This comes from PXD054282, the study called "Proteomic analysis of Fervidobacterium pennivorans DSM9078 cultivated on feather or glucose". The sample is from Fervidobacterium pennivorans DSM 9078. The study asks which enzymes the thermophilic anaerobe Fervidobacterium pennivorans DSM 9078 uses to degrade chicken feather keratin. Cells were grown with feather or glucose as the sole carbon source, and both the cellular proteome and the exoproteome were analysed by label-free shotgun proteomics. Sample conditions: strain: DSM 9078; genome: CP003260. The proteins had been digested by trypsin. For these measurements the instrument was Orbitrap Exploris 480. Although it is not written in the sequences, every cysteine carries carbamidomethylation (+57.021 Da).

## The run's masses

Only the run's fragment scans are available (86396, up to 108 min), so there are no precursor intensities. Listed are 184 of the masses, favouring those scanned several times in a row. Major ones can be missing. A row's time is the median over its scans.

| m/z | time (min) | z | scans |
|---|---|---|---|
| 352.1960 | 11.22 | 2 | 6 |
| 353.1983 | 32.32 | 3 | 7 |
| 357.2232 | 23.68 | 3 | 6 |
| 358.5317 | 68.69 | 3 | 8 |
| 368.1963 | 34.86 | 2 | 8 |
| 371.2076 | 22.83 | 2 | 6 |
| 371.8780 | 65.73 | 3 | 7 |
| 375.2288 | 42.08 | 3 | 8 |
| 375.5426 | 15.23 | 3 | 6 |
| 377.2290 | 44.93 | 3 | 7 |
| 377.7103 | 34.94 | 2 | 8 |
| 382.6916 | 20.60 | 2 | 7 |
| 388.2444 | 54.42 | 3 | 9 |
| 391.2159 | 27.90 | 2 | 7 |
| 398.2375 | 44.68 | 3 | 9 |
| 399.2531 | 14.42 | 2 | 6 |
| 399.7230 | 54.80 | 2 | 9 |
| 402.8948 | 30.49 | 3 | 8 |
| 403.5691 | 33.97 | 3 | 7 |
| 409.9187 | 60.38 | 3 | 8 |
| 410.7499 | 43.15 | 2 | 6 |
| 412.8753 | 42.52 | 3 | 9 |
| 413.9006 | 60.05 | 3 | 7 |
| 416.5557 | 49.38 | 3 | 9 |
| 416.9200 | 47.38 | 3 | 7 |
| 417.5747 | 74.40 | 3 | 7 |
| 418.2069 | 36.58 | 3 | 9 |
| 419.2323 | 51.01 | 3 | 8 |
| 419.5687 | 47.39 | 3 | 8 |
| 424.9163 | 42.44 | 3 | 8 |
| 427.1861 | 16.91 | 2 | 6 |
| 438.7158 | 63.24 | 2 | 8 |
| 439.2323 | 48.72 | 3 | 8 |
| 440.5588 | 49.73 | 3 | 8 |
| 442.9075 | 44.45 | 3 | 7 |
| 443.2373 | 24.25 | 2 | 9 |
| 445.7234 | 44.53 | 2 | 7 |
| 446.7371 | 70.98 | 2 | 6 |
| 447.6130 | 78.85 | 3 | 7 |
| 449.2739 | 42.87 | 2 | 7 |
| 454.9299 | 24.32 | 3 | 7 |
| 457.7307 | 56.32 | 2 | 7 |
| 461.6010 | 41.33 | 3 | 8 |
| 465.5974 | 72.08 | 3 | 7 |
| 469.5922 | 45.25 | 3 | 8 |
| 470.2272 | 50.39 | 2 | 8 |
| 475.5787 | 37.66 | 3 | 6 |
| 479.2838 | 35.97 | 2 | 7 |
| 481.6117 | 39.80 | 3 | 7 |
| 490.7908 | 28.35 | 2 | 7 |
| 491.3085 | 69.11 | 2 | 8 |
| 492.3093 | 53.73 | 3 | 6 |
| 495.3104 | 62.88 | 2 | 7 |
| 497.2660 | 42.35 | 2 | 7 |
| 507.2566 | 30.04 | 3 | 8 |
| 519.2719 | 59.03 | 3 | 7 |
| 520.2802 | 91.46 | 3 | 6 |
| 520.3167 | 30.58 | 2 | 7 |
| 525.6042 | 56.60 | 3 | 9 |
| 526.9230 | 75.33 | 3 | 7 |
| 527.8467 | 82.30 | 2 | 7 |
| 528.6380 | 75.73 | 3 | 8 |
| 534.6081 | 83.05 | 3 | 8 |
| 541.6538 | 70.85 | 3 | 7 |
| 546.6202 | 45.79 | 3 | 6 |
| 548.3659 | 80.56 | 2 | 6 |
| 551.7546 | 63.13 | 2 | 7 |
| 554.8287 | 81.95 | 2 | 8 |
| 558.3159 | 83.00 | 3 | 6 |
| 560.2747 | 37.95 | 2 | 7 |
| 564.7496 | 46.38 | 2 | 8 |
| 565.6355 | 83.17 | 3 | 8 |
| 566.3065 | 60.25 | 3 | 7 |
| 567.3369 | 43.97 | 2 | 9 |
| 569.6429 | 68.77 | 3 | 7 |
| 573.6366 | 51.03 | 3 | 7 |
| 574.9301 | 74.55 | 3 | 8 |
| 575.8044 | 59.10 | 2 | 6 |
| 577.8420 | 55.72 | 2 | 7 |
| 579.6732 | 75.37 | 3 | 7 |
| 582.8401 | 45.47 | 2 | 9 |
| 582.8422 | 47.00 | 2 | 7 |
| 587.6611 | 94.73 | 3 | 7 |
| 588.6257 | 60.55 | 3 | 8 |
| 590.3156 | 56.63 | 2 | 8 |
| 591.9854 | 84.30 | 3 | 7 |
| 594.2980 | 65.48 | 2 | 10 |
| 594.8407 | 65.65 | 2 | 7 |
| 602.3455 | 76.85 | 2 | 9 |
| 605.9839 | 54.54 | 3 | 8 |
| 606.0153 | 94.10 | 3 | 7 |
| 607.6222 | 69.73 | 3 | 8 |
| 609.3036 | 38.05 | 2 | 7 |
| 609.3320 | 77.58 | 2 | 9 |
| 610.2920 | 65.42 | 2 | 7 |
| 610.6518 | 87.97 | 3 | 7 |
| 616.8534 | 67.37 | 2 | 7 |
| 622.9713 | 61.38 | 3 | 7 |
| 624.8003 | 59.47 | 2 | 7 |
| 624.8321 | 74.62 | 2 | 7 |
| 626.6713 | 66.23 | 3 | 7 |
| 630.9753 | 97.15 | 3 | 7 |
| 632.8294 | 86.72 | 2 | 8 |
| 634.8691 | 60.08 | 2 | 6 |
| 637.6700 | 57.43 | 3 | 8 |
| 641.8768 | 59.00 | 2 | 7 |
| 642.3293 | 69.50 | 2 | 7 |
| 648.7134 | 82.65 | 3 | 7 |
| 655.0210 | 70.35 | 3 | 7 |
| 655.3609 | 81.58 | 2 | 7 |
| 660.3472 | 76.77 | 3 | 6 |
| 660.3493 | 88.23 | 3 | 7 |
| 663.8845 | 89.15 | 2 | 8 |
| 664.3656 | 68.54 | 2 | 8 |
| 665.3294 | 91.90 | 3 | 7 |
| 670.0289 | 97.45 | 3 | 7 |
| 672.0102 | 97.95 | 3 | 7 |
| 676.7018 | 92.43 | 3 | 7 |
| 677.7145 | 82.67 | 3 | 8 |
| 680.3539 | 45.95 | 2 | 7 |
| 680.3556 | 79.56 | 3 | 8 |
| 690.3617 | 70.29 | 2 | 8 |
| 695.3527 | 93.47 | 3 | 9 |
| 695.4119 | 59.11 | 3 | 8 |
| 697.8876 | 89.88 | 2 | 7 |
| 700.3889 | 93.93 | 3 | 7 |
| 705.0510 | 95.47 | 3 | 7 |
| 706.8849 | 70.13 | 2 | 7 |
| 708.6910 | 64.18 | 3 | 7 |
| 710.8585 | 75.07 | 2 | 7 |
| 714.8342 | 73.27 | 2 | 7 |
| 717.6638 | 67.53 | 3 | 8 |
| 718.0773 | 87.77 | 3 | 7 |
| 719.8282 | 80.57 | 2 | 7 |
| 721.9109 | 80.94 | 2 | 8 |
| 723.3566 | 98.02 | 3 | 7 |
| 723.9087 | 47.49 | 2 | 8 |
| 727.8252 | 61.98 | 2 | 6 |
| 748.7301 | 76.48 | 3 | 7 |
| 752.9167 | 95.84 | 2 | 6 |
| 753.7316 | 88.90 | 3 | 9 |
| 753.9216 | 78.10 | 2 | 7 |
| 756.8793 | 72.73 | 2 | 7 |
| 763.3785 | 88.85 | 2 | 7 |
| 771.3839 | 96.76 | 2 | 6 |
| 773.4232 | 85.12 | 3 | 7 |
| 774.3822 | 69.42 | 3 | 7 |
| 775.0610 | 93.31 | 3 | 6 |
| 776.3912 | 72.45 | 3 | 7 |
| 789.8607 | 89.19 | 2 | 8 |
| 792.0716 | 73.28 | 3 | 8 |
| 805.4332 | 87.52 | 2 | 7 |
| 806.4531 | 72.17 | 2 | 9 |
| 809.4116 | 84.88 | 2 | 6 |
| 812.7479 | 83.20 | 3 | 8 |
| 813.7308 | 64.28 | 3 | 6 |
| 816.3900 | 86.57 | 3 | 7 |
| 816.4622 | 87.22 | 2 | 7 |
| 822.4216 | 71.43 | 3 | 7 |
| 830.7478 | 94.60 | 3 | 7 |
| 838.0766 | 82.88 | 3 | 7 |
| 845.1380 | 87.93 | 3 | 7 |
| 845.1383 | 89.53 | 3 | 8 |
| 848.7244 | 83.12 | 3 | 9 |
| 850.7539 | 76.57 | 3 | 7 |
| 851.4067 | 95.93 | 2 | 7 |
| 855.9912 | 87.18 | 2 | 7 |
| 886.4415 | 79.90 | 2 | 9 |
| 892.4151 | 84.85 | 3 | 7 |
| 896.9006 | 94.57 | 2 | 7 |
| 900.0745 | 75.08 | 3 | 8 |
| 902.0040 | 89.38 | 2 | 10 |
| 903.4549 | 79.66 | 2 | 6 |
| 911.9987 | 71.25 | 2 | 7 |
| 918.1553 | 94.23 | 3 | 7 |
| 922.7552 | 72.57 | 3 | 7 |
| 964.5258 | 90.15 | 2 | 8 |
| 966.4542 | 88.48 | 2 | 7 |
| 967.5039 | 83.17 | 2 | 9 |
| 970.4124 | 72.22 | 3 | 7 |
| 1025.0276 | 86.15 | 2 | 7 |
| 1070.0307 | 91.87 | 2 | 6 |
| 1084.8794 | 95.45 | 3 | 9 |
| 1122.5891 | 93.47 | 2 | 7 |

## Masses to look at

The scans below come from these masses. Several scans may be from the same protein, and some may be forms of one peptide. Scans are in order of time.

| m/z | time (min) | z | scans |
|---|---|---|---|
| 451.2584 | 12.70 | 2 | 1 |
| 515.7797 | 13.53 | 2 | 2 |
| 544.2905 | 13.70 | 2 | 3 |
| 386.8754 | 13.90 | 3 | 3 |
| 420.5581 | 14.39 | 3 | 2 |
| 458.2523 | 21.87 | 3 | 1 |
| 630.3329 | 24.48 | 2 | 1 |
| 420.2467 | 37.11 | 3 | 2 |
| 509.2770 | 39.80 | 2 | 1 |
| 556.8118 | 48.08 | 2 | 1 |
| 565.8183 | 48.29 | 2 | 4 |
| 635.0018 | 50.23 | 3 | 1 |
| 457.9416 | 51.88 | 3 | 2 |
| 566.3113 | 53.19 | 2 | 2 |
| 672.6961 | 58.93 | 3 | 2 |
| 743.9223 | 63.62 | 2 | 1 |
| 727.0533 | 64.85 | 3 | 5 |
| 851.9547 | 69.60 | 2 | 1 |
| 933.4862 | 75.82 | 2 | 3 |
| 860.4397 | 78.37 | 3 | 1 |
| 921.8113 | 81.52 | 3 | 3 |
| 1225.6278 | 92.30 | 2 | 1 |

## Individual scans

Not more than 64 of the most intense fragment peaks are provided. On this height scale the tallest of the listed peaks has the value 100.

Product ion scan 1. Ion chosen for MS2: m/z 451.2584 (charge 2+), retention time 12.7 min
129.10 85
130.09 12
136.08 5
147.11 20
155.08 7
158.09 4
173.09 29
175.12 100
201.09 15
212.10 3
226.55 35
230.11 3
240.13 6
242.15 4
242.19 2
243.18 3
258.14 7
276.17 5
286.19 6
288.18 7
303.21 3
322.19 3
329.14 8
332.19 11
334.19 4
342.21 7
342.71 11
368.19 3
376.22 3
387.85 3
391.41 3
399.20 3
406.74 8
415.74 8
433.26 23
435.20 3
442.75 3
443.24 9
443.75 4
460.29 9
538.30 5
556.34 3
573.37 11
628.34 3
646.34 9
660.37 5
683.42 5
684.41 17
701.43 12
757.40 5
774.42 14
Labelled peaks:
| m/z | ion |
|---|---|
| 147.11 | y1 |
| 332.19 | y3 |
| 460.29 | y4 |
| 573.37 | y5 |
| 701.43 | y6 |
| 415.74 | y7 2+ |
| 201.09 | b2 |
| 329.14 | b3 |
| 129.10 | y1-H2O |
| 130.09 | y1-NH3 |
| 258.14 | y2-NH3 |
| 556.34 | y5-NH3 |
| 684.41 | y6-NH3 |
| 342.71 | y6-NH3 2+ |
| 406.74 | y7-H2O 2+ |
| 173.09 | a2 |
| 442.75 | precursor-NH3 2+ |
Best candidate: AEQLKGQK
Match confidence: confident
Source protein: ABC-type dipeptide transport system, periplasmic component (Ferpe_1462, H9UDD8)

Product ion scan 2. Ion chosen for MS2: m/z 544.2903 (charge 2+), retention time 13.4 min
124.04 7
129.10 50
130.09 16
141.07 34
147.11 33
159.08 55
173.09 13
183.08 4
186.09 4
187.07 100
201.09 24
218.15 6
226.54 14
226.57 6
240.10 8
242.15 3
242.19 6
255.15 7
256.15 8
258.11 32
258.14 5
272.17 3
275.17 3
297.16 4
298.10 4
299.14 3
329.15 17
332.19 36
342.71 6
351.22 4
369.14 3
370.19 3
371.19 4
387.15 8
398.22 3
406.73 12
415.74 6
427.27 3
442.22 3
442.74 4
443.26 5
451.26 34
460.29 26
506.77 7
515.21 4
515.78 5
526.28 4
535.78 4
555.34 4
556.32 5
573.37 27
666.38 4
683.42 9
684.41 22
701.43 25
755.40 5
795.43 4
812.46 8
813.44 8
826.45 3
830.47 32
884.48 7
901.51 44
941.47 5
Relative to scan 1, this peptide measures about 186.06 Da heavier. The peaks in common include scan 1's y1, y3, y4, y5, y6 and y7 2+. Shifted by that mass: that scan's b2 to 387.15 (b4 here), b3 to 515.21 (b5 here).
Labelled peaks:
| m/z | ion |
|---|---|
| 147.11 | y1 |
| 275.17 | y2 |
| 332.19 | y3 |
| 460.29 | y4 |
| 573.37 | y5 |
| 701.43 | y6 |
| 351.22 | y6 2+ |
| 830.47 | y7 |
| 415.74 | y7 2+ |
| 901.51 | y8 |
| 451.26 | y8 2+ |
| 515.78 | y9 2+ |
| 187.07 | b2 |
| 258.11 | b3 |
| 387.15 | b4 |
| 515.21 | b5 |
| 941.47 | b9 |
| 129.10 | y1-H2O |
| 130.09 | y1-NH3 |
| 258.14 | y2-NH3 |
| 443.26 | y4-NH3 |
| 684.41 | y6-NH3 |
| 342.71 | y6-NH3 2+ |
| 812.46 | y7-H2O |
| 813.44 | y7-NH3 |
| 406.73 | y7-H2O 2+ |
| 884.48 | y8-NH3 |
| 442.74 | y8-NH3 2+ |
| 506.77 | y9-H2O 2+ |
| 240.10 | b3-H2O |
| 369.14 | b4-H2O |
| 159.08 | a2 |
| 535.78 | precursor-NH3 2+ |
| 173.09 | int. EA-CO |
| 183.08 | int. EA-H2O |
| 186.09 | int. GQ |
| 201.09 | int. EA |
| 242.15 | int. QL |
| 242.19 | int. LK |
| 329.15 | int. AEQ |
| 371.19 | int. EQL |
| 427.27 | int. QLKG |
Best candidate: GEAEQLKGQK
Match confidence: confident
Source protein: ABC-type dipeptide transport system, periplasmic component (Ferpe_1462, H9UDD8)

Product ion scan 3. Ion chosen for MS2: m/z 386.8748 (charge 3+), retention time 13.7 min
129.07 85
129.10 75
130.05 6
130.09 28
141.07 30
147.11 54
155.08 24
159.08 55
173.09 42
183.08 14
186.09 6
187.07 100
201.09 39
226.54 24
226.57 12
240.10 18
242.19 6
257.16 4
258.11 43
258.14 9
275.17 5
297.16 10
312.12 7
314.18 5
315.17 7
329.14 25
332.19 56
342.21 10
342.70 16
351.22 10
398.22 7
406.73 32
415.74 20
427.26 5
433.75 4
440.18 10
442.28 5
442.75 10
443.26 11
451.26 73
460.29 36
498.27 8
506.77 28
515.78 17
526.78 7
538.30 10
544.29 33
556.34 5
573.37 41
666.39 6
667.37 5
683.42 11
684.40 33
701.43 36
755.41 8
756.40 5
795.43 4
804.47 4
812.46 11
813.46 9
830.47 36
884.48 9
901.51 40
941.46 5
Compared with scan 2, the neutral mass is about 71.04 Da heavier. The peaks in common include scan 2's y5, y6, y6 2+, y7, y7 2+, y8, y8 2+ and y9 2+. Moved by the same mass: that scan's b2 to 258.11 (b3 here), b3 to 329.14 (b4 here).
Labelled peaks:
| m/z | ion |
|---|---|
| 147.11 | y1 |
| 275.17 | y2 |
| 332.19 | y3 |
| 460.29 | y4 |
| 573.37 | y5 |
| 701.43 | y6 |
| 351.22 | y6 2+ |
| 830.47 | y7 |
| 415.74 | y7 2+ |
| 901.51 | y8 |
| 451.26 | y8 2+ |
| 515.78 | y9 2+ |
| 544.29 | y10 2+ |
| 129.07 | b2 |
| 258.11 | b3 |
| 329.14 | b4 |
| 129.10 | y1-H2O |
| 130.09 | y1-NH3 |
| 257.16 | y2-H2O |
| 258.14 | y2-NH3 |
| 315.17 | y3-NH3 |
| 684.40 | y6-NH3 |
| 342.70 | y6-NH3 2+ |
| 812.46 | y7-H2O |
| 406.73 | y7-H2O 2+ |
| 884.48 | y8-NH3 |
| 442.75 | y8-NH3 2+ |
| 506.77 | y9-H2O 2+ |
| 240.10 | b3-H2O |
| 440.18 | b5-H2O |
| 159.08 | int. GE-CO |
| 173.09 | int. EA-CO |
| 183.08 | int. EA-H2O |
| 186.09 | int. GQ |
| 187.07 | int. GE |
| 201.09 | int. EA |
| 242.19 | int. LK |
Best candidate: AGEAEQLKGQK
Match confidence: confident
Source protein: ABC-type dipeptide transport system, periplasmic component (Ferpe_1462, H9UDD8)

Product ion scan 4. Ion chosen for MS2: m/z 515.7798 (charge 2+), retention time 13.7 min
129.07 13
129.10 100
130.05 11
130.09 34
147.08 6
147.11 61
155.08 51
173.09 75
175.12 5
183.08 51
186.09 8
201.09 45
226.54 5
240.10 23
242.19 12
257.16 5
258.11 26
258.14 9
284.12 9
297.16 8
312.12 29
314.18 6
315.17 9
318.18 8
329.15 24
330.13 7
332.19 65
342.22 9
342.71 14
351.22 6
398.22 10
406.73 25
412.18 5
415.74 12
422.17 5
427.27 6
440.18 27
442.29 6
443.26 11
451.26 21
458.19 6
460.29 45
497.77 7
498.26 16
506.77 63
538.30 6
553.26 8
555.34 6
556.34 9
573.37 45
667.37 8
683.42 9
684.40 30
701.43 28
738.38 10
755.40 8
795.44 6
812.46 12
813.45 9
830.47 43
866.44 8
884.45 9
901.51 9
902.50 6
Against scan 2, this peptide measures about 57.02 Da lighter. Recurring here: that scan's y4, y5, y6, y6 2+, y7, y7 2+, y8 and y8 2+. Shifted by that mass: that scan's b3 to 201.09 (b2 here), b4 to 330.13 (b3 here), b5 to 458.19 (b4 here), b9 to 884.45 (b8 here).
Labelled peaks:
| m/z | ion |
|---|---|
| 147.11 | y1 |
| 332.19 | y3 |
| 460.29 | y4 |
| 573.37 | y5 |
| 701.43 | y6 |
| 351.22 | y6 2+ |
| 830.47 | y7 |
| 415.74 | y7 2+ |
| 901.51 | y8 |
| 451.26 | y8 2+ |
| 201.09 | b2 |
| 330.13 | b3 |
| 458.19 | b4 |
| 884.45 | b8 |
| 129.10 | y1-H2O |
| 130.09 | y1-NH3 |
| 257.16 | y2-H2O |
| 258.14 | y2-NH3 |
| 314.18 | y3-H2O |
| 315.17 | y3-NH3 |
| 443.26 | y4-NH3 |
| 684.40 | y6-NH3 |
| 342.71 | y6-NH3 2+ |
| 812.46 | y7-H2O |
| 813.45 | y7-NH3 |
| 406.73 | y7-H2O 2+ |
| 183.08 | b2-H2O |
| 312.12 | b3-H2O |
| 440.18 | b4-H2O |
| 553.26 | b5-H2O |
| 738.38 | b7-H2O |
| 866.44 | b8-H2O |
| 173.09 | a2 |
| 506.77 | precursor-H2O 2+ |
| 186.09 | int. GQ |
| 240.10 | int. EQ-H2O |
| 242.19 | int. LK |
| 258.11 | int. EQ |
| 329.15 | int. AEQ |
| 427.27 | int. QLKG |
Best candidate: EAEQLKGQK
Match confidence: confident
Source protein: ABC-type dipeptide transport system, periplasmic component (Ferpe_1462, H9UDD8)

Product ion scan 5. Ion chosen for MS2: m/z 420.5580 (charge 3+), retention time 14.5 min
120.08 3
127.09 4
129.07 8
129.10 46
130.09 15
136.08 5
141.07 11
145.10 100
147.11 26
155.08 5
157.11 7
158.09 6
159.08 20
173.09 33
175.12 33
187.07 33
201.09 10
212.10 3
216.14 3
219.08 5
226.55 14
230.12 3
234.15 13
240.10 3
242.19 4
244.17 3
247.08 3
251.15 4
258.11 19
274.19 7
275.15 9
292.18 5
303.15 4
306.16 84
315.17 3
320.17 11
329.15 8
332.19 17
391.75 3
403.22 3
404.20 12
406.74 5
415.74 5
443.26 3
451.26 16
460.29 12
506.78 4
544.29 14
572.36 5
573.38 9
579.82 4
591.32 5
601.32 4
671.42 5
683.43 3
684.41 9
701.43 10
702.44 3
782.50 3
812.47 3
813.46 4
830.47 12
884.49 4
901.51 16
Against scan 3, this peptide measures about 101.05 Da heavier. The peaks in common include that scan's y4, y5, y6, y7, y7 2+, y8, y8 2+ and y10 2+. Moved by the same mass: that scan's b2 to 230.12 (b3 here).
Labelled peaks:
| m/z | ion |
|---|---|
| 147.11 | y1 |
| 332.19 | y3 |
| 460.29 | y4 |
| 573.38 | y5 |
| 701.43 | y6 |
| 830.47 | y7 |
| 415.74 | y7 2+ |
| 901.51 | y8 |
| 451.26 | y8 2+ |
| 544.29 | y10 2+ |
| 173.09 | b2 |
| 230.12 | b3 |
| 129.10 | y1-H2O |
| 130.09 | y1-NH3 |
| 315.17 | y3-NH3 |
| 443.26 | y4-NH3 |
| 684.41 | y6-NH3 |
| 406.74 | y7-H2O 2+ |
| 884.49 | y8-NH3 |
| 155.08 | b2-H2O |
| 212.10 | b3-H2O |
| 145.10 | a2 |
| 129.07 | int. AG |
| 159.08 | int. GE-CO |
| 187.07 | int. GE |
| 201.09 | int. EA |
| 240.10 | int. EQ-H2O |
| 242.19 | int. LK |
| 258.11 | int. EQ |
| 329.15 | int. AEQ |
Best candidate: TAGEAEQLKGQK
Match confidence: confident
Source protein: ABC-type dipeptide transport system, periplasmic component (Ferpe_1462, H9UDD8)

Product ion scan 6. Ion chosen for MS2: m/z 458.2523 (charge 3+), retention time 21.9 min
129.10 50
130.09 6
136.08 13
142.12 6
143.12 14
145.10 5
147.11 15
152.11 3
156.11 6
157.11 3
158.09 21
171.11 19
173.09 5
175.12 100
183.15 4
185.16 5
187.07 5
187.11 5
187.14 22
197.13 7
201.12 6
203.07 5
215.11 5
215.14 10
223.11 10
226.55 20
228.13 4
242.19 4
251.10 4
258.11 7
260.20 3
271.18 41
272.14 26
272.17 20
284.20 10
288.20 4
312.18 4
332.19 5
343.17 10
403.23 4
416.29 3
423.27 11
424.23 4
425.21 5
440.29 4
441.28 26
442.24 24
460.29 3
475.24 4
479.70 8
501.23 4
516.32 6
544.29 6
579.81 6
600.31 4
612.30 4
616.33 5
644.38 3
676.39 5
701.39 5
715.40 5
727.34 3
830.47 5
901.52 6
Relative to scan 5, the neutral mass is about 113.08 Da heavier. Shared peaks include scan 5's y1, y3, y4, y7, y8 and y10 2+.
Labelled peaks:
| m/z | ion |
|---|---|
| 147.11 | y1 |
| 332.19 | y3 |
| 460.29 | y4 |
| 830.47 | y7 |
| 901.52 | y8 |
| 544.29 | y10 2+ |
| 579.81 | y11 2+ |
| 215.14 | b2 |
| 129.10 | y1-H2O |
| 130.09 | y1-NH3 |
| 197.13 | b2-H2O |
| 187.14 | a2 |
Best candidate: LTAGEAEQLKGQK
Match confidence: probable
Source protein: ABC-type dipeptide transport system, periplasmic component (Ferpe_1462, H9UDD8)

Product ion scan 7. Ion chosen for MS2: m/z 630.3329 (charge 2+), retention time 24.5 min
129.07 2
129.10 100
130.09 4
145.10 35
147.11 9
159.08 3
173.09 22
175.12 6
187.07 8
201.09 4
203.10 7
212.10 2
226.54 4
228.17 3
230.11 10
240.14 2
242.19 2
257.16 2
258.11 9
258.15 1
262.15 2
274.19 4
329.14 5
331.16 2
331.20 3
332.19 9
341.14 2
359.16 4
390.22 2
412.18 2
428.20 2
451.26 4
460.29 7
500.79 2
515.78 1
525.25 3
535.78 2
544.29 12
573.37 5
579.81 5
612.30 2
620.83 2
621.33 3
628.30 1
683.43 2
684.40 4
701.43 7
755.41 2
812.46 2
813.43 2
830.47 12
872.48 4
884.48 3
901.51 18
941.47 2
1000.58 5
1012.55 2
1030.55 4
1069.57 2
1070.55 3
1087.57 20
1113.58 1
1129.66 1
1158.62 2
Same neutral mass as scan 5, at another charge, but 10 min later. Shared peaks include that scan's y3, y4, y5, y6, y7, y8, y8 2+ and y10 2+.
Labelled peaks:
| m/z | ion |
|---|---|
| 147.11 | y1 |
| 332.19 | y3 |
| 460.29 | y4 |
| 573.37 | y5 |
| 701.43 | y6 |
| 830.47 | y7 |
| 901.51 | y8 |
| 451.26 | y8 2+ |
| 1030.55 | y9 |
| 515.78 | y9 2+ |
| 1087.57 | y10 |
| 544.29 | y10 2+ |
| 1158.62 | y11 |
| 579.81 | y11 2+ |
| 173.09 | b2 |
| 230.11 | b3 |
| 359.16 | b4 |
| 129.10 | y1-H2O |
| 130.09 | y1-NH3 |
| 257.16 | y2-H2O |
| 258.15 | y2-NH3 |
| 684.40 | y6-NH3 |
| 812.46 | y7-H2O |
| 884.48 | y8-NH3 |
| 1069.57 | y10-H2O |
| 1070.55 | y10-NH3 |
| 535.78 | y10-NH3 2+ |
| 212.10 | b3-H2O |
| 341.14 | b4-H2O |
| 412.18 | b5-H2O |
| 145.10 | a2 |
| 331.16 | a4 |
| 621.33 | precursor-H2O 2+ |
| 159.08 | int. GE-CO |
| 187.07 | int. GE |
| 201.09 | int. EA |
| 242.19 | int. LK |
| 258.11 | int. EQ |
| 329.14 | int. AEQ |
Best candidate: TAGEAEQLKGQK
Match confidence: confident
Source protein: ABC-type dipeptide transport system, periplasmic component (Ferpe_1462, H9UDD8)

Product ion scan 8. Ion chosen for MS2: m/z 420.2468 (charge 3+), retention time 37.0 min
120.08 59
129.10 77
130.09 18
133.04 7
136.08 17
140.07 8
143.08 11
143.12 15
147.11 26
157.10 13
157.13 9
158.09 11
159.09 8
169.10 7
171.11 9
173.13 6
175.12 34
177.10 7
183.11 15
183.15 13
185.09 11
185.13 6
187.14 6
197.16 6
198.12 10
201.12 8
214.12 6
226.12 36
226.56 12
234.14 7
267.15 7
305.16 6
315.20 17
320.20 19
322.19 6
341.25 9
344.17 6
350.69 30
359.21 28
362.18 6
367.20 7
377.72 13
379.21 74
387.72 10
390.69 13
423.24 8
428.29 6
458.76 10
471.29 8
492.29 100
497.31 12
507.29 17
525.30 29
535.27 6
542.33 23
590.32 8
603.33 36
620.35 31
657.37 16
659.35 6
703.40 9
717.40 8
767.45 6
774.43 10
Labelled peaks:
| m/z | ion |
|---|---|
| 175.12 | y1 |
| 322.19 | y2 |
| 379.21 | y3 |
| 492.29 | y4 |
| 620.35 | y5 |
| 717.40 | y6 |
| 359.21 | y6 2+ |
| 341.25 | b3 |
| 542.33 | b5 |
| 320.20 | b6 2+ |
| 767.45 | b7 |
| 158.09 | y1-NH3 |
| 305.16 | y2-NH3 |
| 362.18 | y3-NH3 |
| 603.33 | y5-NH3 |
| 350.69 | y6-NH3 2+ |
| 525.30 | b5-NH3 |
| 143.12 | int. LG-CO |
| 171.11 | int. LG |
| 198.12 | int. PQ-CO |
| 226.12 | int. PQ |
| 120.08 | immonium F |
Best candidate: KIVSNPQLGFR
Match confidence: confident
Source protein: ABC-type dipeptide transport system, periplasmic component (Ferpe_1462, H9UDD8)

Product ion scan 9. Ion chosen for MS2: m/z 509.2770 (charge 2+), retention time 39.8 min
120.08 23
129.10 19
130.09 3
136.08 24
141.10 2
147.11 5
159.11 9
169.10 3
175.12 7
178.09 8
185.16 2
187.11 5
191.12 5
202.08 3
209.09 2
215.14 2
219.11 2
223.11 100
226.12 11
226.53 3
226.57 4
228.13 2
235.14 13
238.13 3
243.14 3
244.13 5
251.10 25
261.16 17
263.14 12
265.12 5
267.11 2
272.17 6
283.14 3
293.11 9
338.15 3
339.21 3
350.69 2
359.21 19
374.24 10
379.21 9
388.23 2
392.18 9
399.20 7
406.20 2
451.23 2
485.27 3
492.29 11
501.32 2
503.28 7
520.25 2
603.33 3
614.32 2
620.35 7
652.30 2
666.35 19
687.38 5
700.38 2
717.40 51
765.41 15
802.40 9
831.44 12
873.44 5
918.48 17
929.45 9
Against scan 8, the neutral mass is about 241.18 Da lighter. Recurring here: that scan's y1, y3, y4, y5, y6 and y6 2+.
Labelled peaks:
| m/z | ion |
|---|---|
| 175.12 | y1 |
| 379.21 | y3 |
| 492.29 | y4 |
| 620.35 | y5 |
| 717.40 | y6 |
| 359.21 | y6 2+ |
| 831.44 | y7 |
| 918.48 | y8 |
| 187.11 | b2 |
| 603.33 | y5-NH3 |
| 700.38 | y6-NH3 |
| 350.69 | y6-NH3 2+ |
| 451.23 | y8-NH3 2+ |
| 169.10 | b2-H2O |
| 283.14 | b3-H2O |
| 159.11 | a2 |
| 120.08 | immonium F |
Best candidate: VSNPQLGFR
Match confidence: confident
Source protein: ABC-type dipeptide transport system, periplasmic component (Ferpe_1462, H9UDD8)

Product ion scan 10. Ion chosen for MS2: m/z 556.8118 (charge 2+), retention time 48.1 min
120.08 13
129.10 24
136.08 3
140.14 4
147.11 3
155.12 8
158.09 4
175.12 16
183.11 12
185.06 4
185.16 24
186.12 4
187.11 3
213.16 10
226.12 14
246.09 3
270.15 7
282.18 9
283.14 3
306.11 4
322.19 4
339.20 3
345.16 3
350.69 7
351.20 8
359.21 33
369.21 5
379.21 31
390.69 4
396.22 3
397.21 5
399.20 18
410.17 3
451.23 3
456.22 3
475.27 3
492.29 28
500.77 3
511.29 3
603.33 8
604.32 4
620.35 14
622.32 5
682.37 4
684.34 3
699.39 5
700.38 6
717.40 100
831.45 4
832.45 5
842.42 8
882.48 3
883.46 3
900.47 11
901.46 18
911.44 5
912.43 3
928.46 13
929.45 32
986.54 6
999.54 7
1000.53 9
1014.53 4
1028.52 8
Compared with scan 9, the neutral mass is about 95.07 Da heavier. Shared peaks include scan 9's y1, y3, y4, y5, y6, y6 2+ and y7. Shifted by that mass: scan 9's b2 to 282.18 (b3 here).
Labelled peaks:
| m/z | ion |
|---|---|
| 175.12 | y1 |
| 322.19 | y2 |
| 379.21 | y3 |
| 492.29 | y4 |
| 620.35 | y5 |
| 717.40 | y6 |
| 359.21 | y6 2+ |
| 831.45 | y7 |
| 900.47 | y8 |
| 999.54 | y9 |
| 213.16 | b2 |
| 282.18 | b3 |
| 396.22 | b4 |
| 158.09 | y1-NH3 |
| 700.38 | y6-NH3 |
| 350.69 | y6-NH3 2+ |
| 475.27 | b5-H2O |
| 603.33 | b6-H2O |
| 185.16 | a2 |
| 226.12 | int. PQ |
| 283.14 | int. VS[Dehydrated]N |
| 339.20 | int. PQL |
| 120.08 | immonium F |
Best candidate: IVS[Dehydrated]NPQLGFR
Match confidence: probable
Source protein: ABC-type dipeptide transport system, periplasmic component (Ferpe_1462, H9UDD8)

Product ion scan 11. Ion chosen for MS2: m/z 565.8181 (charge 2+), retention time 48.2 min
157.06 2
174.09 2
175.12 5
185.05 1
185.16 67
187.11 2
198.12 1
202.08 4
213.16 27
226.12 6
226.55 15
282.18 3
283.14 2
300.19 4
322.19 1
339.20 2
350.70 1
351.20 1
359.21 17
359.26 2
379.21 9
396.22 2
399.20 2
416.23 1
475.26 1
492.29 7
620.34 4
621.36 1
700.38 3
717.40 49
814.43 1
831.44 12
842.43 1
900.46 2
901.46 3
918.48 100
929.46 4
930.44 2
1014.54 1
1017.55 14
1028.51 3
Compared with scan 10, this peptide measures about 18.01 Da heavier. Shared peaks include scan 10's y1, y2, y3, y4, y5, y6, y6 2+ and y7. Moved by the same mass: scan 10's b3 to 300.19, y8 to 918.48, y9 to 1017.55.
Labelled peaks:
| m/z | ion |
|---|---|
| 175.12 | y1 |
| 322.19 | y2 |
| 379.21 | y3 |
| 492.29 | y4 |
| 620.34 | y5 |
| 717.40 | y6 |
| 359.21 | y6 2+ |
| 831.44 | y7 |
| 416.23 | y7 2+ |
| 918.48 | y8 |
| 1017.55 | y9 |
| 213.16 | b2 |
| 300.19 | b3 |
| 475.26 | y4-NH3 |
| 700.38 | y6-NH3 |
| 350.70 | y6-NH3 2+ |
| 900.46 | y8-H2O |
| 901.46 | y8-NH3 |
| 282.18 | b3-H2O |
| 396.22 | b4-H2O |
| 185.16 | a2 |
| 174.09 | int. SN-CO |
| 187.11 | int. VS |
| 198.12 | int. PQ-CO |
| 202.08 | int. SN |
| 226.12 | int. PQ |
| 339.20 | int. PQL |
Best candidate: IVSNPQLGFR
Match confidence: confident
Source protein: ABC-type dipeptide transport system, periplasmic component (Ferpe_1462, H9UDD8)

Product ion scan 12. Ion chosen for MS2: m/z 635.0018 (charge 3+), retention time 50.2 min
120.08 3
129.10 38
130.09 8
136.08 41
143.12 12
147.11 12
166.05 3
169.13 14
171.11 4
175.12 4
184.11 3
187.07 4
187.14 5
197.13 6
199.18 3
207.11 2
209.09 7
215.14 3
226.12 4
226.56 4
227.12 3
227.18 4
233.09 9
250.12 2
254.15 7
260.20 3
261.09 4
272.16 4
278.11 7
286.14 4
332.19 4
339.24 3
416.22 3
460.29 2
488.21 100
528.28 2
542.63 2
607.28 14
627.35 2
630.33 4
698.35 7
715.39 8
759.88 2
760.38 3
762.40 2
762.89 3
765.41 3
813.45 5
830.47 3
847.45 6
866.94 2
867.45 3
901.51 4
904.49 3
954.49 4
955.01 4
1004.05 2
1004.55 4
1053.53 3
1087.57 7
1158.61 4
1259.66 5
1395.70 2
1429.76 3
Against scan 6, the neutral mass is about 530.25 Da heavier. The peaks in common include that scan's y1, y3, y4, y7 and y8.
Labelled peaks:
| m/z | ion |
|---|---|
| 147.11 | y1 |
| 332.19 | y3 |
| 460.29 | y4 |
| 830.47 | y7 |
| 901.51 | y8 |
| 1087.57 | y10 |
| 1158.61 | y11 |
| 1259.66 | y12 |
| 630.33 | y12 2+ |
| 1429.76 | y14 |
| 715.39 | y14 2+ |
| 813.45 | y16 2+ |
| 542.63 | y16 3+ |
| 278.11 | b2 |
| 129.10 | y1-H2O |
| 130.09 | y1-NH3 |
| 261.09 | b2-NH3 |
| 250.12 | a2 |
| 254.15 | int. PVG |
| 272.16 | int. GLT |
| 136.08 | immonium Y |
Best candidate: YNPVGLTAGEAEQLKGQK
Match confidence: confident
Source protein: ABC-type dipeptide transport system, periplasmic component (Ferpe_1462, H9UDD8)

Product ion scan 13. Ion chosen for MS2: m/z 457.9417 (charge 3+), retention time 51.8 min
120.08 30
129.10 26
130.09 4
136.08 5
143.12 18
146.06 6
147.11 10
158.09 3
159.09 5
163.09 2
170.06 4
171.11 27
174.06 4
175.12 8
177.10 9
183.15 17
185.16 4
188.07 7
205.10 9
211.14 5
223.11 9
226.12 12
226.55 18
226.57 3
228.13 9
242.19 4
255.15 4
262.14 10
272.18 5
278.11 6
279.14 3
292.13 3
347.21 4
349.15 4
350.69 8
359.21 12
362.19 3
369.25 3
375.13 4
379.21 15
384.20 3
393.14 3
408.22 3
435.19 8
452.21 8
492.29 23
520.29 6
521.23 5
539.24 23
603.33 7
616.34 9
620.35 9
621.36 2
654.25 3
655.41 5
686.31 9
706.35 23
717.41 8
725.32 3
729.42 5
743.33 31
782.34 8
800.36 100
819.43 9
Relative to scan 8, this peptide measures about 113.08 Da heavier. Recurring here: scan 8's y1, y3, y4, y5, y6 and y6 2+. Moved by the same mass: scan 8's b5 to 655.41 (b6 here).
Labelled peaks:
| m/z | ion |
|---|---|
| 175.12 | y1 |
| 379.21 | y3 |
| 492.29 | y4 |
| 620.35 | y5 |
| 717.41 | y6 |
| 359.21 | y6 2+ |
| 242.19 | b2 |
| 655.41 | b6 |
| 158.09 | y1-NH3 |
| 362.19 | y3-NH3 |
| 603.33 | y5-NH3 |
| 350.69 | y6-NH3 2+ |
| 120.08 | immonium F |
Best candidate: IKIVSNPQLGFR
Match confidence: confident
Source protein: ABC-type dipeptide transport system, periplasmic component (Ferpe_1462, H9UDD8)

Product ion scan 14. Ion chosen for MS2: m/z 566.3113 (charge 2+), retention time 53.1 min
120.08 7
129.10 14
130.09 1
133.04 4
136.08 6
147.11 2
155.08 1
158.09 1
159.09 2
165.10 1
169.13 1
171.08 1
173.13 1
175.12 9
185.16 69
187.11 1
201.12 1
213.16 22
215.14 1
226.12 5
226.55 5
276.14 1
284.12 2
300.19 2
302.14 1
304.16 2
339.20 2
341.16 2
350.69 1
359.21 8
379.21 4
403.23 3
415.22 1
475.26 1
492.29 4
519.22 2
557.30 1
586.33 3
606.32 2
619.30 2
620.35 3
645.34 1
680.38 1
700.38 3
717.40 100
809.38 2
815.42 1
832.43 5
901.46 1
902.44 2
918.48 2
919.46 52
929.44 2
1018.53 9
Relative to scan 11, the neutral mass is about 0.99 Da heavier. Recurring here: scan 11's b2, b3, y1, y3, y4, y5, y6 and y6 2+. Moved by the same mass: scan 11's y7 to 832.43, y8 to 919.46, y9 to 1018.53.
Labelled peaks:
| m/z | ion |
|---|---|
| 175.12 | y1 |
| 379.21 | y3 |
| 492.29 | y4 |
| 620.35 | y5 |
| 717.40 | y6 |
| 359.21 | y6 2+ |
| 832.43 | y7 |
| 919.46 | y8 |
| 1018.53 | y9 |
| 213.16 | b2 |
| 300.19 | b3 |
| 415.22 | b4 |
| 158.09 | y1-NH3 |
| 475.26 | y4-NH3 |
| 700.38 | y6-NH3 |
| 350.69 | y6-NH3 2+ |
| 901.46 | y8-H2O |
| 185.16 | a2 |
| 557.30 | precursor-H2O 2+ |
| 187.11 | int. VS |
| 226.12 | int. PQ |
| 284.12 | int. VSN[Deamidated]-H2O |
| 302.14 | int. VSN[Deamidated] |
| 339.20 | int. PQL |
| 120.08 | immonium F |
Best candidate: IVSN[Deamidated]PQLGFR
Match confidence: confident
Source protein: ABC-type dipeptide transport system, periplasmic component (Ferpe_1462, H9UDD8)

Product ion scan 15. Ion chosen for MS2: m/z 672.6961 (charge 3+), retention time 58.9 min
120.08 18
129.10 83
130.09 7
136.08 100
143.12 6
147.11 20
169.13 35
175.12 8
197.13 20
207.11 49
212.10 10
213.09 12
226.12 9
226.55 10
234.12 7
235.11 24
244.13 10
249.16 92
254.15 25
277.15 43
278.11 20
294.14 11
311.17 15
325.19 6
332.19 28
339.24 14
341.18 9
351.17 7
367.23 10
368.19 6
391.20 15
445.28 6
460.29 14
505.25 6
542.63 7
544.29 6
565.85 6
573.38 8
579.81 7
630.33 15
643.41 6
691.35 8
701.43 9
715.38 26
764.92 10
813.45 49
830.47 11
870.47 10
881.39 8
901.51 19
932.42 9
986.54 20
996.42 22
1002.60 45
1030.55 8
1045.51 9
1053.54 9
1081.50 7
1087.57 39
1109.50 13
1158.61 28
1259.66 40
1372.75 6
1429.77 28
Against scan 12, the neutral mass is about 113.08 Da heavier. The peaks in common include scan 12's y10, y11, y12, y12 2+, y14, y14 2+, y16 2+ and y16 3+. Shifted by that mass: scan 12's b2 to 391.20 (b3 here).
Labelled peaks:
| m/z | ion |
|---|---|
| 147.11 | y1 |
| 332.19 | y3 |
| 460.29 | y4 |
| 701.43 | y6 |
| 830.47 | y7 |
| 901.51 | y8 |
| 1030.55 | y9 |
| 1087.57 | y10 |
| 544.29 | y10 2+ |
| 1158.61 | y11 |
| 579.81 | y11 2+ |
| 1259.66 | y12 |
| 630.33 | y12 2+ |
| 1372.75 | y13 |
| 1429.77 | y14 |
| 715.38 | y14 2+ |
| 764.92 | y15 2+ |
| 813.45 | y16 2+ |
| 542.63 | y16 3+ |
| 870.47 | y17 2+ |
| 277.15 | b2 |
| 391.20 | b3 |
| 129.10 | y1-H2O |
| 130.09 | y1-NH3 |
| 249.16 | a2 |
| 169.13 | int. PV-CO |
| 197.13 | int. PV |
| 212.10 | int. NP |
| 254.15 | int. PVG |
| 278.11 | int. YN |
| 311.17 | int. NPV |
| 367.23 | int. PVGL |
| 136.08 | immonium Y |
Best candidate: IYNPVGLTAGEAEQLKGQK
Match confidence: confident
Source protein: ABC-type dipeptide transport system, periplasmic component (Ferpe_1462, H9UDD8)

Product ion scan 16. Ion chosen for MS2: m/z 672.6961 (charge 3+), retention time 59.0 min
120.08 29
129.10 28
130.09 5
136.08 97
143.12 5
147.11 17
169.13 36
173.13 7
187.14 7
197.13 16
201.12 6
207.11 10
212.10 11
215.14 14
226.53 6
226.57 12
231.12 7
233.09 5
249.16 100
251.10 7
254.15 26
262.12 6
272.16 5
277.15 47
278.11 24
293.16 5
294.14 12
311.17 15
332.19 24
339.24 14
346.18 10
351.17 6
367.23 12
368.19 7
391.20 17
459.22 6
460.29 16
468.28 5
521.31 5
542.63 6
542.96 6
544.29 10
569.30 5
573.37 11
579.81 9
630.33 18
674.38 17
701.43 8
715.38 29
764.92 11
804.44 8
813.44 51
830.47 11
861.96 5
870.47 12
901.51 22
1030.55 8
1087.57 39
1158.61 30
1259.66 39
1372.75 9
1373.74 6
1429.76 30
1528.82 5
The same precursor as scan 15 and at about the same time. Shared peaks include that scan's y12 2+, y13, y14, y14 2+, y15 2+, y16 2+, y16 3+ and y17 2+.
Labelled peaks:
| m/z | ion |
|---|---|
| 147.11 | y1 |
| 332.19 | y3 |
| 460.29 | y4 |
| 573.37 | y5 |
| 701.43 | y6 |
| 830.47 | y7 |
| 901.51 | y8 |
| 1030.55 | y9 |
| 1087.57 | y10 |
| 544.29 | y10 2+ |
| 1158.61 | y11 |
| 579.81 | y11 2+ |
| 1259.66 | y12 |
| 630.33 | y12 2+ |
| 1372.75 | y13 |
| 1429.76 | y14 |
| 715.38 | y14 2+ |
| 1528.82 | y15 |
| 764.92 | y15 2+ |
| 813.44 | y16 2+ |
| 542.63 | y16 3+ |
| 870.47 | y17 2+ |
| 277.15 | b2 |
| 391.20 | b3 |
| 129.10 | y1-H2O |
| 130.09 | y1-NH3 |
| 804.44 | y16-H2O 2+ |
| 861.96 | y17-NH3 2+ |
| 249.16 | a2 |
| 169.13 | int. PV-CO |
| 187.14 | int. LT-CO |
| 197.13 | int. PV |
| 212.10 | int. NP |
| 215.14 | int. LT |
| 254.15 | int. PVG |
| 272.16 | int. GLT |
| 278.11 | int. YN |
| 311.17 | int. NPV |
| 367.23 | int. PVGL |
| 368.19 | int. NPVG |
| 468.28 | int. PVGLT |
| 136.08 | immonium Y |
| 542.96 | y16 3+ iso1 |
Best candidate: IYNPVGLTAGEAEQLKGQK
Match confidence: confident
Source protein: ABC-type dipeptide transport system, periplasmic component (Ferpe_1462, H9UDD8)

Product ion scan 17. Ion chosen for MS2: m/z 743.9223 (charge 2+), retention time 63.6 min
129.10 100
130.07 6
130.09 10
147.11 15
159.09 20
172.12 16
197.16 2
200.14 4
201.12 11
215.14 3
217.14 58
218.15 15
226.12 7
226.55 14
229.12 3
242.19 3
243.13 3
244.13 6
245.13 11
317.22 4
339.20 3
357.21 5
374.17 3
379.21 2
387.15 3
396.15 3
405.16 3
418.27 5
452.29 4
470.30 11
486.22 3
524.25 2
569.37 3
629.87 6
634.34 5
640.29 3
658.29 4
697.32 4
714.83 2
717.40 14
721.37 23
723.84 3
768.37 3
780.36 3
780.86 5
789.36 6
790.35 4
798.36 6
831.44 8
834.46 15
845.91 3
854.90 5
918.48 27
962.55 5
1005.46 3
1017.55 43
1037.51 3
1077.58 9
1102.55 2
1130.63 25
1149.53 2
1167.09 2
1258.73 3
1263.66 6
Compared with scan 13, the neutral mass is about 115.03 Da heavier. The peaks in common include scan 13's y3 and y6. Shifted by that mass: that scan's b2 to 357.21 (b3 here).
Labelled peaks:
| m/z | ion |
|---|---|
| 379.21 | y3 |
| 717.40 | y6 |
| 831.44 | y7 |
| 918.48 | y8 |
| 1017.55 | y9 |
| 1130.63 | y10 |
| 1258.73 | y11 |
| 629.87 | y11 2+ |
| 229.12 | b2 |
| 357.21 | b3 |
| 470.30 | b4 |
| 569.37 | b5 |
| 339.20 | b3-H2O |
| 452.29 | b4-H2O |
| 201.12 | a2 |
Best candidate: DIKIVSNPQLGFR
Match confidence: confident
Source protein: ABC-type dipeptide transport system, periplasmic component (Ferpe_1462, H9UDD8)

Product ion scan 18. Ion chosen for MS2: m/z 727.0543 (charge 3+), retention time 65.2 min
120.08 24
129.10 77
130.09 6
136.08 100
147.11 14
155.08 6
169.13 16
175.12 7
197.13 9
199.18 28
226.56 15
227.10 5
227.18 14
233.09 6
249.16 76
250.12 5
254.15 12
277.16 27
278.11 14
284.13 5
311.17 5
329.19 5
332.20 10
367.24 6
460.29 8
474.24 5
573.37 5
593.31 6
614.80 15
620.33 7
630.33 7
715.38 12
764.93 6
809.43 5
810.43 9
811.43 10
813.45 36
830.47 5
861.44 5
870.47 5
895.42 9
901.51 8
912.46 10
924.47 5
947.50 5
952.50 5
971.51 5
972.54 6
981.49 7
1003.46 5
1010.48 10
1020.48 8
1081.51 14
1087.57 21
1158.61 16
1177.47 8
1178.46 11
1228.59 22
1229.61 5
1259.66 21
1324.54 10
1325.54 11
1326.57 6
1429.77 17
Against scan 15, this peptide measures about 163.07 Da heavier. Recurring here: that scan's y11, y12, y12 2+, y14, y14 2+, y15 2+, y16 2+ and y17 2+.
Labelled peaks:
| m/z | ion |
|---|---|
| 147.11 | y1 |
| 332.20 | y3 |
| 460.29 | y4 |
| 573.37 | y5 |
| 830.47 | y7 |
| 901.51 | y8 |
| 1087.57 | y10 |
| 1158.61 | y11 |
| 1259.66 | y12 |
| 630.33 | y12 2+ |
| 1429.77 | y14 |
| 715.38 | y14 2+ |
| 764.93 | y15 2+ |
| 813.45 | y16 2+ |
| 870.47 | y17 2+ |
| 277.16 | b2 |
| 924.47 | b17 2+ |
| 129.10 | y1-H2O |
| 130.09 | y1-NH3 |
| 249.16 | a2 |
| 169.13 | int. PV-CO |
| 197.13 | int. PV |
| 250.12 | int. YN-CO |
| 254.15 | int. PVG |
| 278.11 | int. YN |
| 311.17 | int. NPV |
| 367.24 | int. PVGL |
| 136.08 | immonium Y |
Best candidate: YIYNPVGLTAGEAEQLKGQK
Match confidence: confident
Source protein: ABC-type dipeptide transport system, periplasmic component (Ferpe_1462, H9UDD8)

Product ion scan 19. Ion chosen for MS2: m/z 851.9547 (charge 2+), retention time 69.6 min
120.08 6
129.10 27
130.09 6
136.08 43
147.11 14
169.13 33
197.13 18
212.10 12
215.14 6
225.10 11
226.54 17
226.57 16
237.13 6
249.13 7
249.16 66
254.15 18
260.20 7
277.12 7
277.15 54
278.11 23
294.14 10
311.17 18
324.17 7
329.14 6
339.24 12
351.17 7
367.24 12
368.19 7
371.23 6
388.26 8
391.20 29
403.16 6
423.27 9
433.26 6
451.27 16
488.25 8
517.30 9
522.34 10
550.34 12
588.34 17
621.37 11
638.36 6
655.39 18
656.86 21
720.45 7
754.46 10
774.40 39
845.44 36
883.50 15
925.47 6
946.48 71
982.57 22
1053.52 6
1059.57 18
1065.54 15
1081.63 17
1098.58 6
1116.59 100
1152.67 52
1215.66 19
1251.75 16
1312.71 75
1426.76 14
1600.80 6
Compared with scan 15, this peptide measures about 313.17 Da lighter. The peaks in common include that scan's b2, b3 and y1. Shifted by that mass: that scan's y6 to 388.26 (y3 here), y7 to 517.30 (y4 here), y8 to 588.34 (y5 here), y10 to 774.40 (y7 here), y11 to 845.44 (y8 here).
Labelled peaks:
| m/z | ion |
|---|---|
| 147.11 | y1 |
| 260.20 | y2 |
| 388.26 | y3 |
| 517.30 | y4 |
| 588.34 | y5 |
| 774.40 | y7 |
| 845.44 | y8 |
| 946.48 | y9 |
| 1059.57 | y10 |
| 1116.59 | y11 |
| 1215.66 | y12 |
| 1312.71 | y13 |
| 656.86 | y13 2+ |
| 1426.76 | y14 |
| 277.15 | b2 |
| 391.20 | b3 |
| 488.25 | b4 |
| 129.10 | y1-H2O |
| 130.09 | y1-NH3 |
| 371.23 | y3-NH3 |
| 1098.58 | y11-H2O |
| 249.16 | a2 |
| 169.13 | int. PV-CO |
| 197.13 | int. PV |
| 212.10 | int. NP |
| 215.14 | int. LT |
| 254.15 | int. PVG |
| 278.11 | int. YN |
| 311.17 | int. NPV |
| 329.14 | int. AEQ |
| 367.24 | int. PVGL |
| 136.08 | immonium Y |
Best candidate: IYNPVGLTAGEAEQLK
Match confidence: confident
Source protein: ABC-type dipeptide transport system, periplasmic component (Ferpe_1462, H9UDD8)

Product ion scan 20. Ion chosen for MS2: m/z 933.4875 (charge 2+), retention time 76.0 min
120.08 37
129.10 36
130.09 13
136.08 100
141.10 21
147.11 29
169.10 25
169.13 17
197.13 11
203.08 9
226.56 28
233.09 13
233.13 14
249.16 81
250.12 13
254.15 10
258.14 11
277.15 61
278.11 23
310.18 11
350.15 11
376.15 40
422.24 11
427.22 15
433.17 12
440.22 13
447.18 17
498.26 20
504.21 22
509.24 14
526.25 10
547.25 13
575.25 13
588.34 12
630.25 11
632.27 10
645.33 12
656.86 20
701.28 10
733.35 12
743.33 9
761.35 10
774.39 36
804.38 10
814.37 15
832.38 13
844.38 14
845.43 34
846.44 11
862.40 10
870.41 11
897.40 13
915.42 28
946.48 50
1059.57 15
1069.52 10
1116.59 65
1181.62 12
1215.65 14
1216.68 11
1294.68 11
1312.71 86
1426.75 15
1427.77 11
Compared with scan 19, this peptide measures about 163.07 Da heavier. Recurring here: that scan's y8, y9, y10, y11, y12, y13, y13 2+ and y14. Moved by the same mass: scan 19's b2 to 440.22 (b3 here).
Labelled peaks:
| m/z | ion |
|---|---|
| 147.11 | y1 |
| 588.34 | y5 |
| 845.43 | y8 |
| 946.48 | y9 |
| 1059.57 | y10 |
| 1116.59 | y11 |
| 1215.65 | y12 |
| 1312.71 | y13 |
| 656.86 | y13 2+ |
| 1426.75 | y14 |
| 277.15 | b2 |
| 440.22 | b3 |
| 129.10 | y1-H2O |
| 130.09 | y1-NH3 |
| 733.35 | b6-NH3 |
| 249.16 | a2 |
| 169.13 | int. PV-CO |
| 197.13 | int. PV |
| 250.12 | int. YN-CO |
| 254.15 | int. PVG |
| 278.11 | int. YN |
| 136.08 | immonium Y |
Best candidate: YIYNPVGLTAGEAEQLK
Match confidence: confident
Source protein: ABC-type dipeptide transport system, periplasmic component (Ferpe_1462, H9UDD8)

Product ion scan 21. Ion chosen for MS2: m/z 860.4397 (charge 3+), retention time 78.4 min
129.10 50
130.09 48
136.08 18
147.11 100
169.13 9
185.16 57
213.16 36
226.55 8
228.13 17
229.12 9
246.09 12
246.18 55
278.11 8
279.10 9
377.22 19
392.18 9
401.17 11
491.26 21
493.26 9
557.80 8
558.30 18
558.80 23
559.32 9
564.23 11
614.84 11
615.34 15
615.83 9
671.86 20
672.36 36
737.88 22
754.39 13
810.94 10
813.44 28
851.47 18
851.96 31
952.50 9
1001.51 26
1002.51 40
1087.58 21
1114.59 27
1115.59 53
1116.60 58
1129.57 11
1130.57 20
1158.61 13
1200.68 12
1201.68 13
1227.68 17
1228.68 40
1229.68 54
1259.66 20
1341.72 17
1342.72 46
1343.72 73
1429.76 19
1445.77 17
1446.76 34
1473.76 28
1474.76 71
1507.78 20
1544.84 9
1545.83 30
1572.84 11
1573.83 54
Relative to scan 18, this peptide measures about 400.16 Da heavier. The peaks in common include scan 18's y1, y10, y11, y12, y14 and y16 2+.
Labelled peaks:
| m/z | ion |
|---|---|
| 147.11 | y1 |
| 1087.58 | y10 |
| 1158.61 | y11 |
| 1259.66 | y12 |
| 1429.76 | y14 |
| 813.44 | y16 2+ |
| 401.17 | b4 |
| 564.23 | b5 |
| 129.10 | y1-H2O |
| 130.09 | y1-NH3 |
| 136.08 | immonium Y |
Best candidate: GDIDYIYNPVGLTAGEAEQLKGQK
Match confidence: probable
Source protein: ABC-type dipeptide transport system, periplasmic component (Ferpe_1462, H9UDD8)

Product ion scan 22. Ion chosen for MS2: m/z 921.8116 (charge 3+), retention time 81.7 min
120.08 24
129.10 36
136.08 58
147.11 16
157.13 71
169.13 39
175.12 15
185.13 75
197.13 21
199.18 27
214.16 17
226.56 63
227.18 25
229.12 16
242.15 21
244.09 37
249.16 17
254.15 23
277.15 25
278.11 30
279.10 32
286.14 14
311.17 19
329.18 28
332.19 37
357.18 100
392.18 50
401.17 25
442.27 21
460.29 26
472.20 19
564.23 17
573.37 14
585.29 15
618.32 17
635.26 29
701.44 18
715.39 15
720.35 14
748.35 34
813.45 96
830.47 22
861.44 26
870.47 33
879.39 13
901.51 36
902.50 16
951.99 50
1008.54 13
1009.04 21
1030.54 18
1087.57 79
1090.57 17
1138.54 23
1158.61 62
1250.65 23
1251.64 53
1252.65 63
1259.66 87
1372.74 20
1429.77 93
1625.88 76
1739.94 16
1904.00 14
Against scan 21, the neutral mass is about 184.12 Da heavier. Recurring here: scan 21's y1, y10, y11, y12, y14 and y16 2+. Shifted by that mass: that scan's b4 to 585.29 (b6 here), b5 to 748.35 (b7 here).
Labelled peaks:
| m/z | ion |
|---|---|
| 147.11 | y1 |
| 332.19 | y3 |
| 460.29 | y4 |
| 573.37 | y5 |
| 701.44 | y6 |
| 830.47 | y7 |
| 901.51 | y8 |
| 1030.54 | y9 |
| 1087.57 | y10 |
| 1158.61 | y11 |
| 1259.66 | y12 |
| 1372.74 | y13 |
| 1429.77 | y14 |
| 715.39 | y14 2+ |
| 1625.88 | y16 |
| 813.45 | y16 2+ |
| 1739.94 | y17 |
| 870.47 | y17 2+ |
| 951.99 | y18 2+ |
| 1008.54 | y19 2+ |
| 185.13 | b2 |
| 242.15 | b3 |
| 357.18 | b4 |
| 585.29 | b6 |
| 748.35 | b7 |
| 861.44 | b8 |
| 1138.54 | b10 |
| 129.10 | y1-H2O |
| 1252.65 | y23-H2O 2+ |
| 157.13 | a2 |
| 214.16 | a3 |
| 329.18 | a4 |
| 720.35 | a7 |
| 169.13 | int. PV-CO |
| 197.13 | int. PV |
| 229.12 | int. DI |
| 244.09 | int. AGD |
| 249.16 | int. YI-CO |
| 254.15 | int. PVG |
| 277.15 | int. YI |
| 278.11 | int. YN |
| 279.10 | int. DY |
| 286.14 | int. GDI |
| 311.17 | int. NPV |
| 392.18 | int. IDY |
| 401.17 | int. GDID |
| 136.08 | immonium Y |
| 1009.04 | y19 2+ iso1 |
Best candidate: IAGDIDYIYNPVGLTAGEAEQLKGQK
Match confidence: confident
Source protein: ABC-type dipeptide transport system, periplasmic component (Ferpe_1462, H9UDD8)

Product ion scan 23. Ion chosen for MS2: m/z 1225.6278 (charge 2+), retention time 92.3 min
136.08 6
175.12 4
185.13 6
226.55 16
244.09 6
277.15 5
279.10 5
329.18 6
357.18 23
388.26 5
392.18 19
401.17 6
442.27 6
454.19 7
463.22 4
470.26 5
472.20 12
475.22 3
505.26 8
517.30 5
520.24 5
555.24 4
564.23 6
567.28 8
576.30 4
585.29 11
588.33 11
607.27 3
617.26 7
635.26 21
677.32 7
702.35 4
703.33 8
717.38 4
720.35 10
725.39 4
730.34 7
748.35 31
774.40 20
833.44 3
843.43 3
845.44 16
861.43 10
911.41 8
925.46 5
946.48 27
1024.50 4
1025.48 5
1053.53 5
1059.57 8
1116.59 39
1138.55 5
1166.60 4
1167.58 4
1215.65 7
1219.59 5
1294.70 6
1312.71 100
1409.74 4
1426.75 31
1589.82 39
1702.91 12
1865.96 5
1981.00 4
Against scan 22, the neutral mass is about 313.17 Da lighter. The peaks in common include scan 22's b2, b4, b6, b7 and b8. Shifted by that mass: that scan's y6 to 388.26 (y3 here), y7 to 517.30 (y4 here), y8 to 588.33 (y5 here), y9 to 717.38 (y6 here), y10 to 774.40 (y7 here).
Labelled peaks:
| m/z | ion |
|---|---|
| 388.26 | y3 |
| 517.30 | y4 |
| 588.33 | y5 |
| 717.38 | y6 |
| 774.40 | y7 |
| 845.44 | y8 |
| 946.48 | y9 |
| 1059.57 | y10 |
| 1116.59 | y11 |
| 1215.65 | y12 |
| 1312.71 | y13 |
| 1426.75 | y14 |
| 1589.82 | y15 |
| 1702.91 | y16 |
| 1865.96 | y17 |
| 1981.00 | y18 |
| 185.13 | b2 |
| 357.18 | b4 |
| 470.26 | b5 |
| 585.29 | b6 |
| 748.35 | b7 |
| 861.43 | b8 |
| 1024.50 | b9 |
| 1294.70 | y13-H2O |
| 567.28 | b6-H2O |
| 730.34 | b7-H2O |
| 843.43 | b8-H2O |
| 442.27 | a5 |
| 720.35 | a7 |
| 833.44 | a8 |
| 244.09 | int. AGD |
| 277.15 | int. YI |
| 279.10 | int. DY |
| 392.18 | int. IDY |
| 401.17 | int. GDID |
| 505.26 | int. IDYI |
| 555.24 | int. DYIY |
| 136.08 | immonium Y |
Best candidate: IAGDIDYIYNPVGLTAGEAEQLK
Match confidence: confident
Source protein: ABC-type dipeptide transport system, periplasmic component (Ferpe_1462, H9UDD8)

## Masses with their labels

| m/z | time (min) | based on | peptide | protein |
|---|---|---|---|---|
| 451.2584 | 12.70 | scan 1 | AEQLKGQK | ABC-type dipeptide transport system, periplasmic component (H9UDD8) |
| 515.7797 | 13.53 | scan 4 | EAEQLKGQK | ABC-type dipeptide transport system, periplasmic component (H9UDD8) |
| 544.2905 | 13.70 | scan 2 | GEAEQLKGQK | ABC-type dipeptide transport system, periplasmic component (H9UDD8) |
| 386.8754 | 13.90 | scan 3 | AGEAEQLKGQK | ABC-type dipeptide transport system, periplasmic component (H9UDD8) |
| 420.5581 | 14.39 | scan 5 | TAGEAEQLKGQK | ABC-type dipeptide transport system, periplasmic component (H9UDD8) |
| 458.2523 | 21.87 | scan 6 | LTAGEAEQLKGQK | ABC-type dipeptide transport system, periplasmic component (H9UDD8) |
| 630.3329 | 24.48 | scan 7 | TAGEAEQLKGQK | ABC-type dipeptide transport system, periplasmic component (H9UDD8) |
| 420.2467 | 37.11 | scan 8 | KIVSNPQLGFR | ABC-type dipeptide transport system, periplasmic component (H9UDD8) |
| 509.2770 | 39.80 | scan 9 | VSNPQLGFR | ABC-type dipeptide transport system, periplasmic component (H9UDD8) |
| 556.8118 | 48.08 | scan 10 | IVS[Dehydrated]NPQLGFR | ABC-type dipeptide transport system, periplasmic component (H9UDD8) |
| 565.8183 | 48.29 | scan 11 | IVSNPQLGFR | ABC-type dipeptide transport system, periplasmic component (H9UDD8) |
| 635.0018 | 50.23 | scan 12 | YNPVGLTAGEAEQLKGQK | ABC-type dipeptide transport system, periplasmic component (H9UDD8) |
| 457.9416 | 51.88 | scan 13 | IKIVSNPQLGFR | ABC-type dipeptide transport system, periplasmic component (H9UDD8) |
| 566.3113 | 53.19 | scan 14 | IVSN[Deamidated]PQLGFR | ABC-type dipeptide transport system, periplasmic component (H9UDD8) |
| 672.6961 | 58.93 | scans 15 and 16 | IYNPVGLTAGEAEQLKGQK | ABC-type dipeptide transport system, periplasmic component (H9UDD8) |
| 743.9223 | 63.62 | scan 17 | DIKIVSNPQLGFR | ABC-type dipeptide transport system, periplasmic component (H9UDD8) |
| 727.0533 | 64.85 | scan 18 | YIYNPVGLTAGEAEQLKGQK | ABC-type dipeptide transport system, periplasmic component (H9UDD8) |
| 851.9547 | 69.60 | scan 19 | IYNPVGLTAGEAEQLK | ABC-type dipeptide transport system, periplasmic component (H9UDD8) |
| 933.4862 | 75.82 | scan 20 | YIYNPVGLTAGEAEQLK | ABC-type dipeptide transport system, periplasmic component (H9UDD8) |
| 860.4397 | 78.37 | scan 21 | GDIDYIYNPVGLTAGEAEQLKGQK | ABC-type dipeptide transport system, periplasmic component (H9UDD8) |
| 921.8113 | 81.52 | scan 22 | IAGDIDYIYNPVGLTAGEAEQLKGQK | ABC-type dipeptide transport system, periplasmic component (H9UDD8) |
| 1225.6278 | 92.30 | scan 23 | IAGDIDYIYNPVGLTAGEAEQLK | ABC-type dipeptide transport system, periplasmic component (H9UDD8) |

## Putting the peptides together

- Scans 1, 2, 3, 4, 5, 6, 7, 8, 9, 10, 11, 12, 13, 14, 15, 16, 17, 18, 19, 20, 21, 22 and 23: 19 peptides of ABC-type dipeptide transport system, periplasmic component (Ferpe_1462, H9UDD8). These scans cover residues 284-322 of its 604 residues.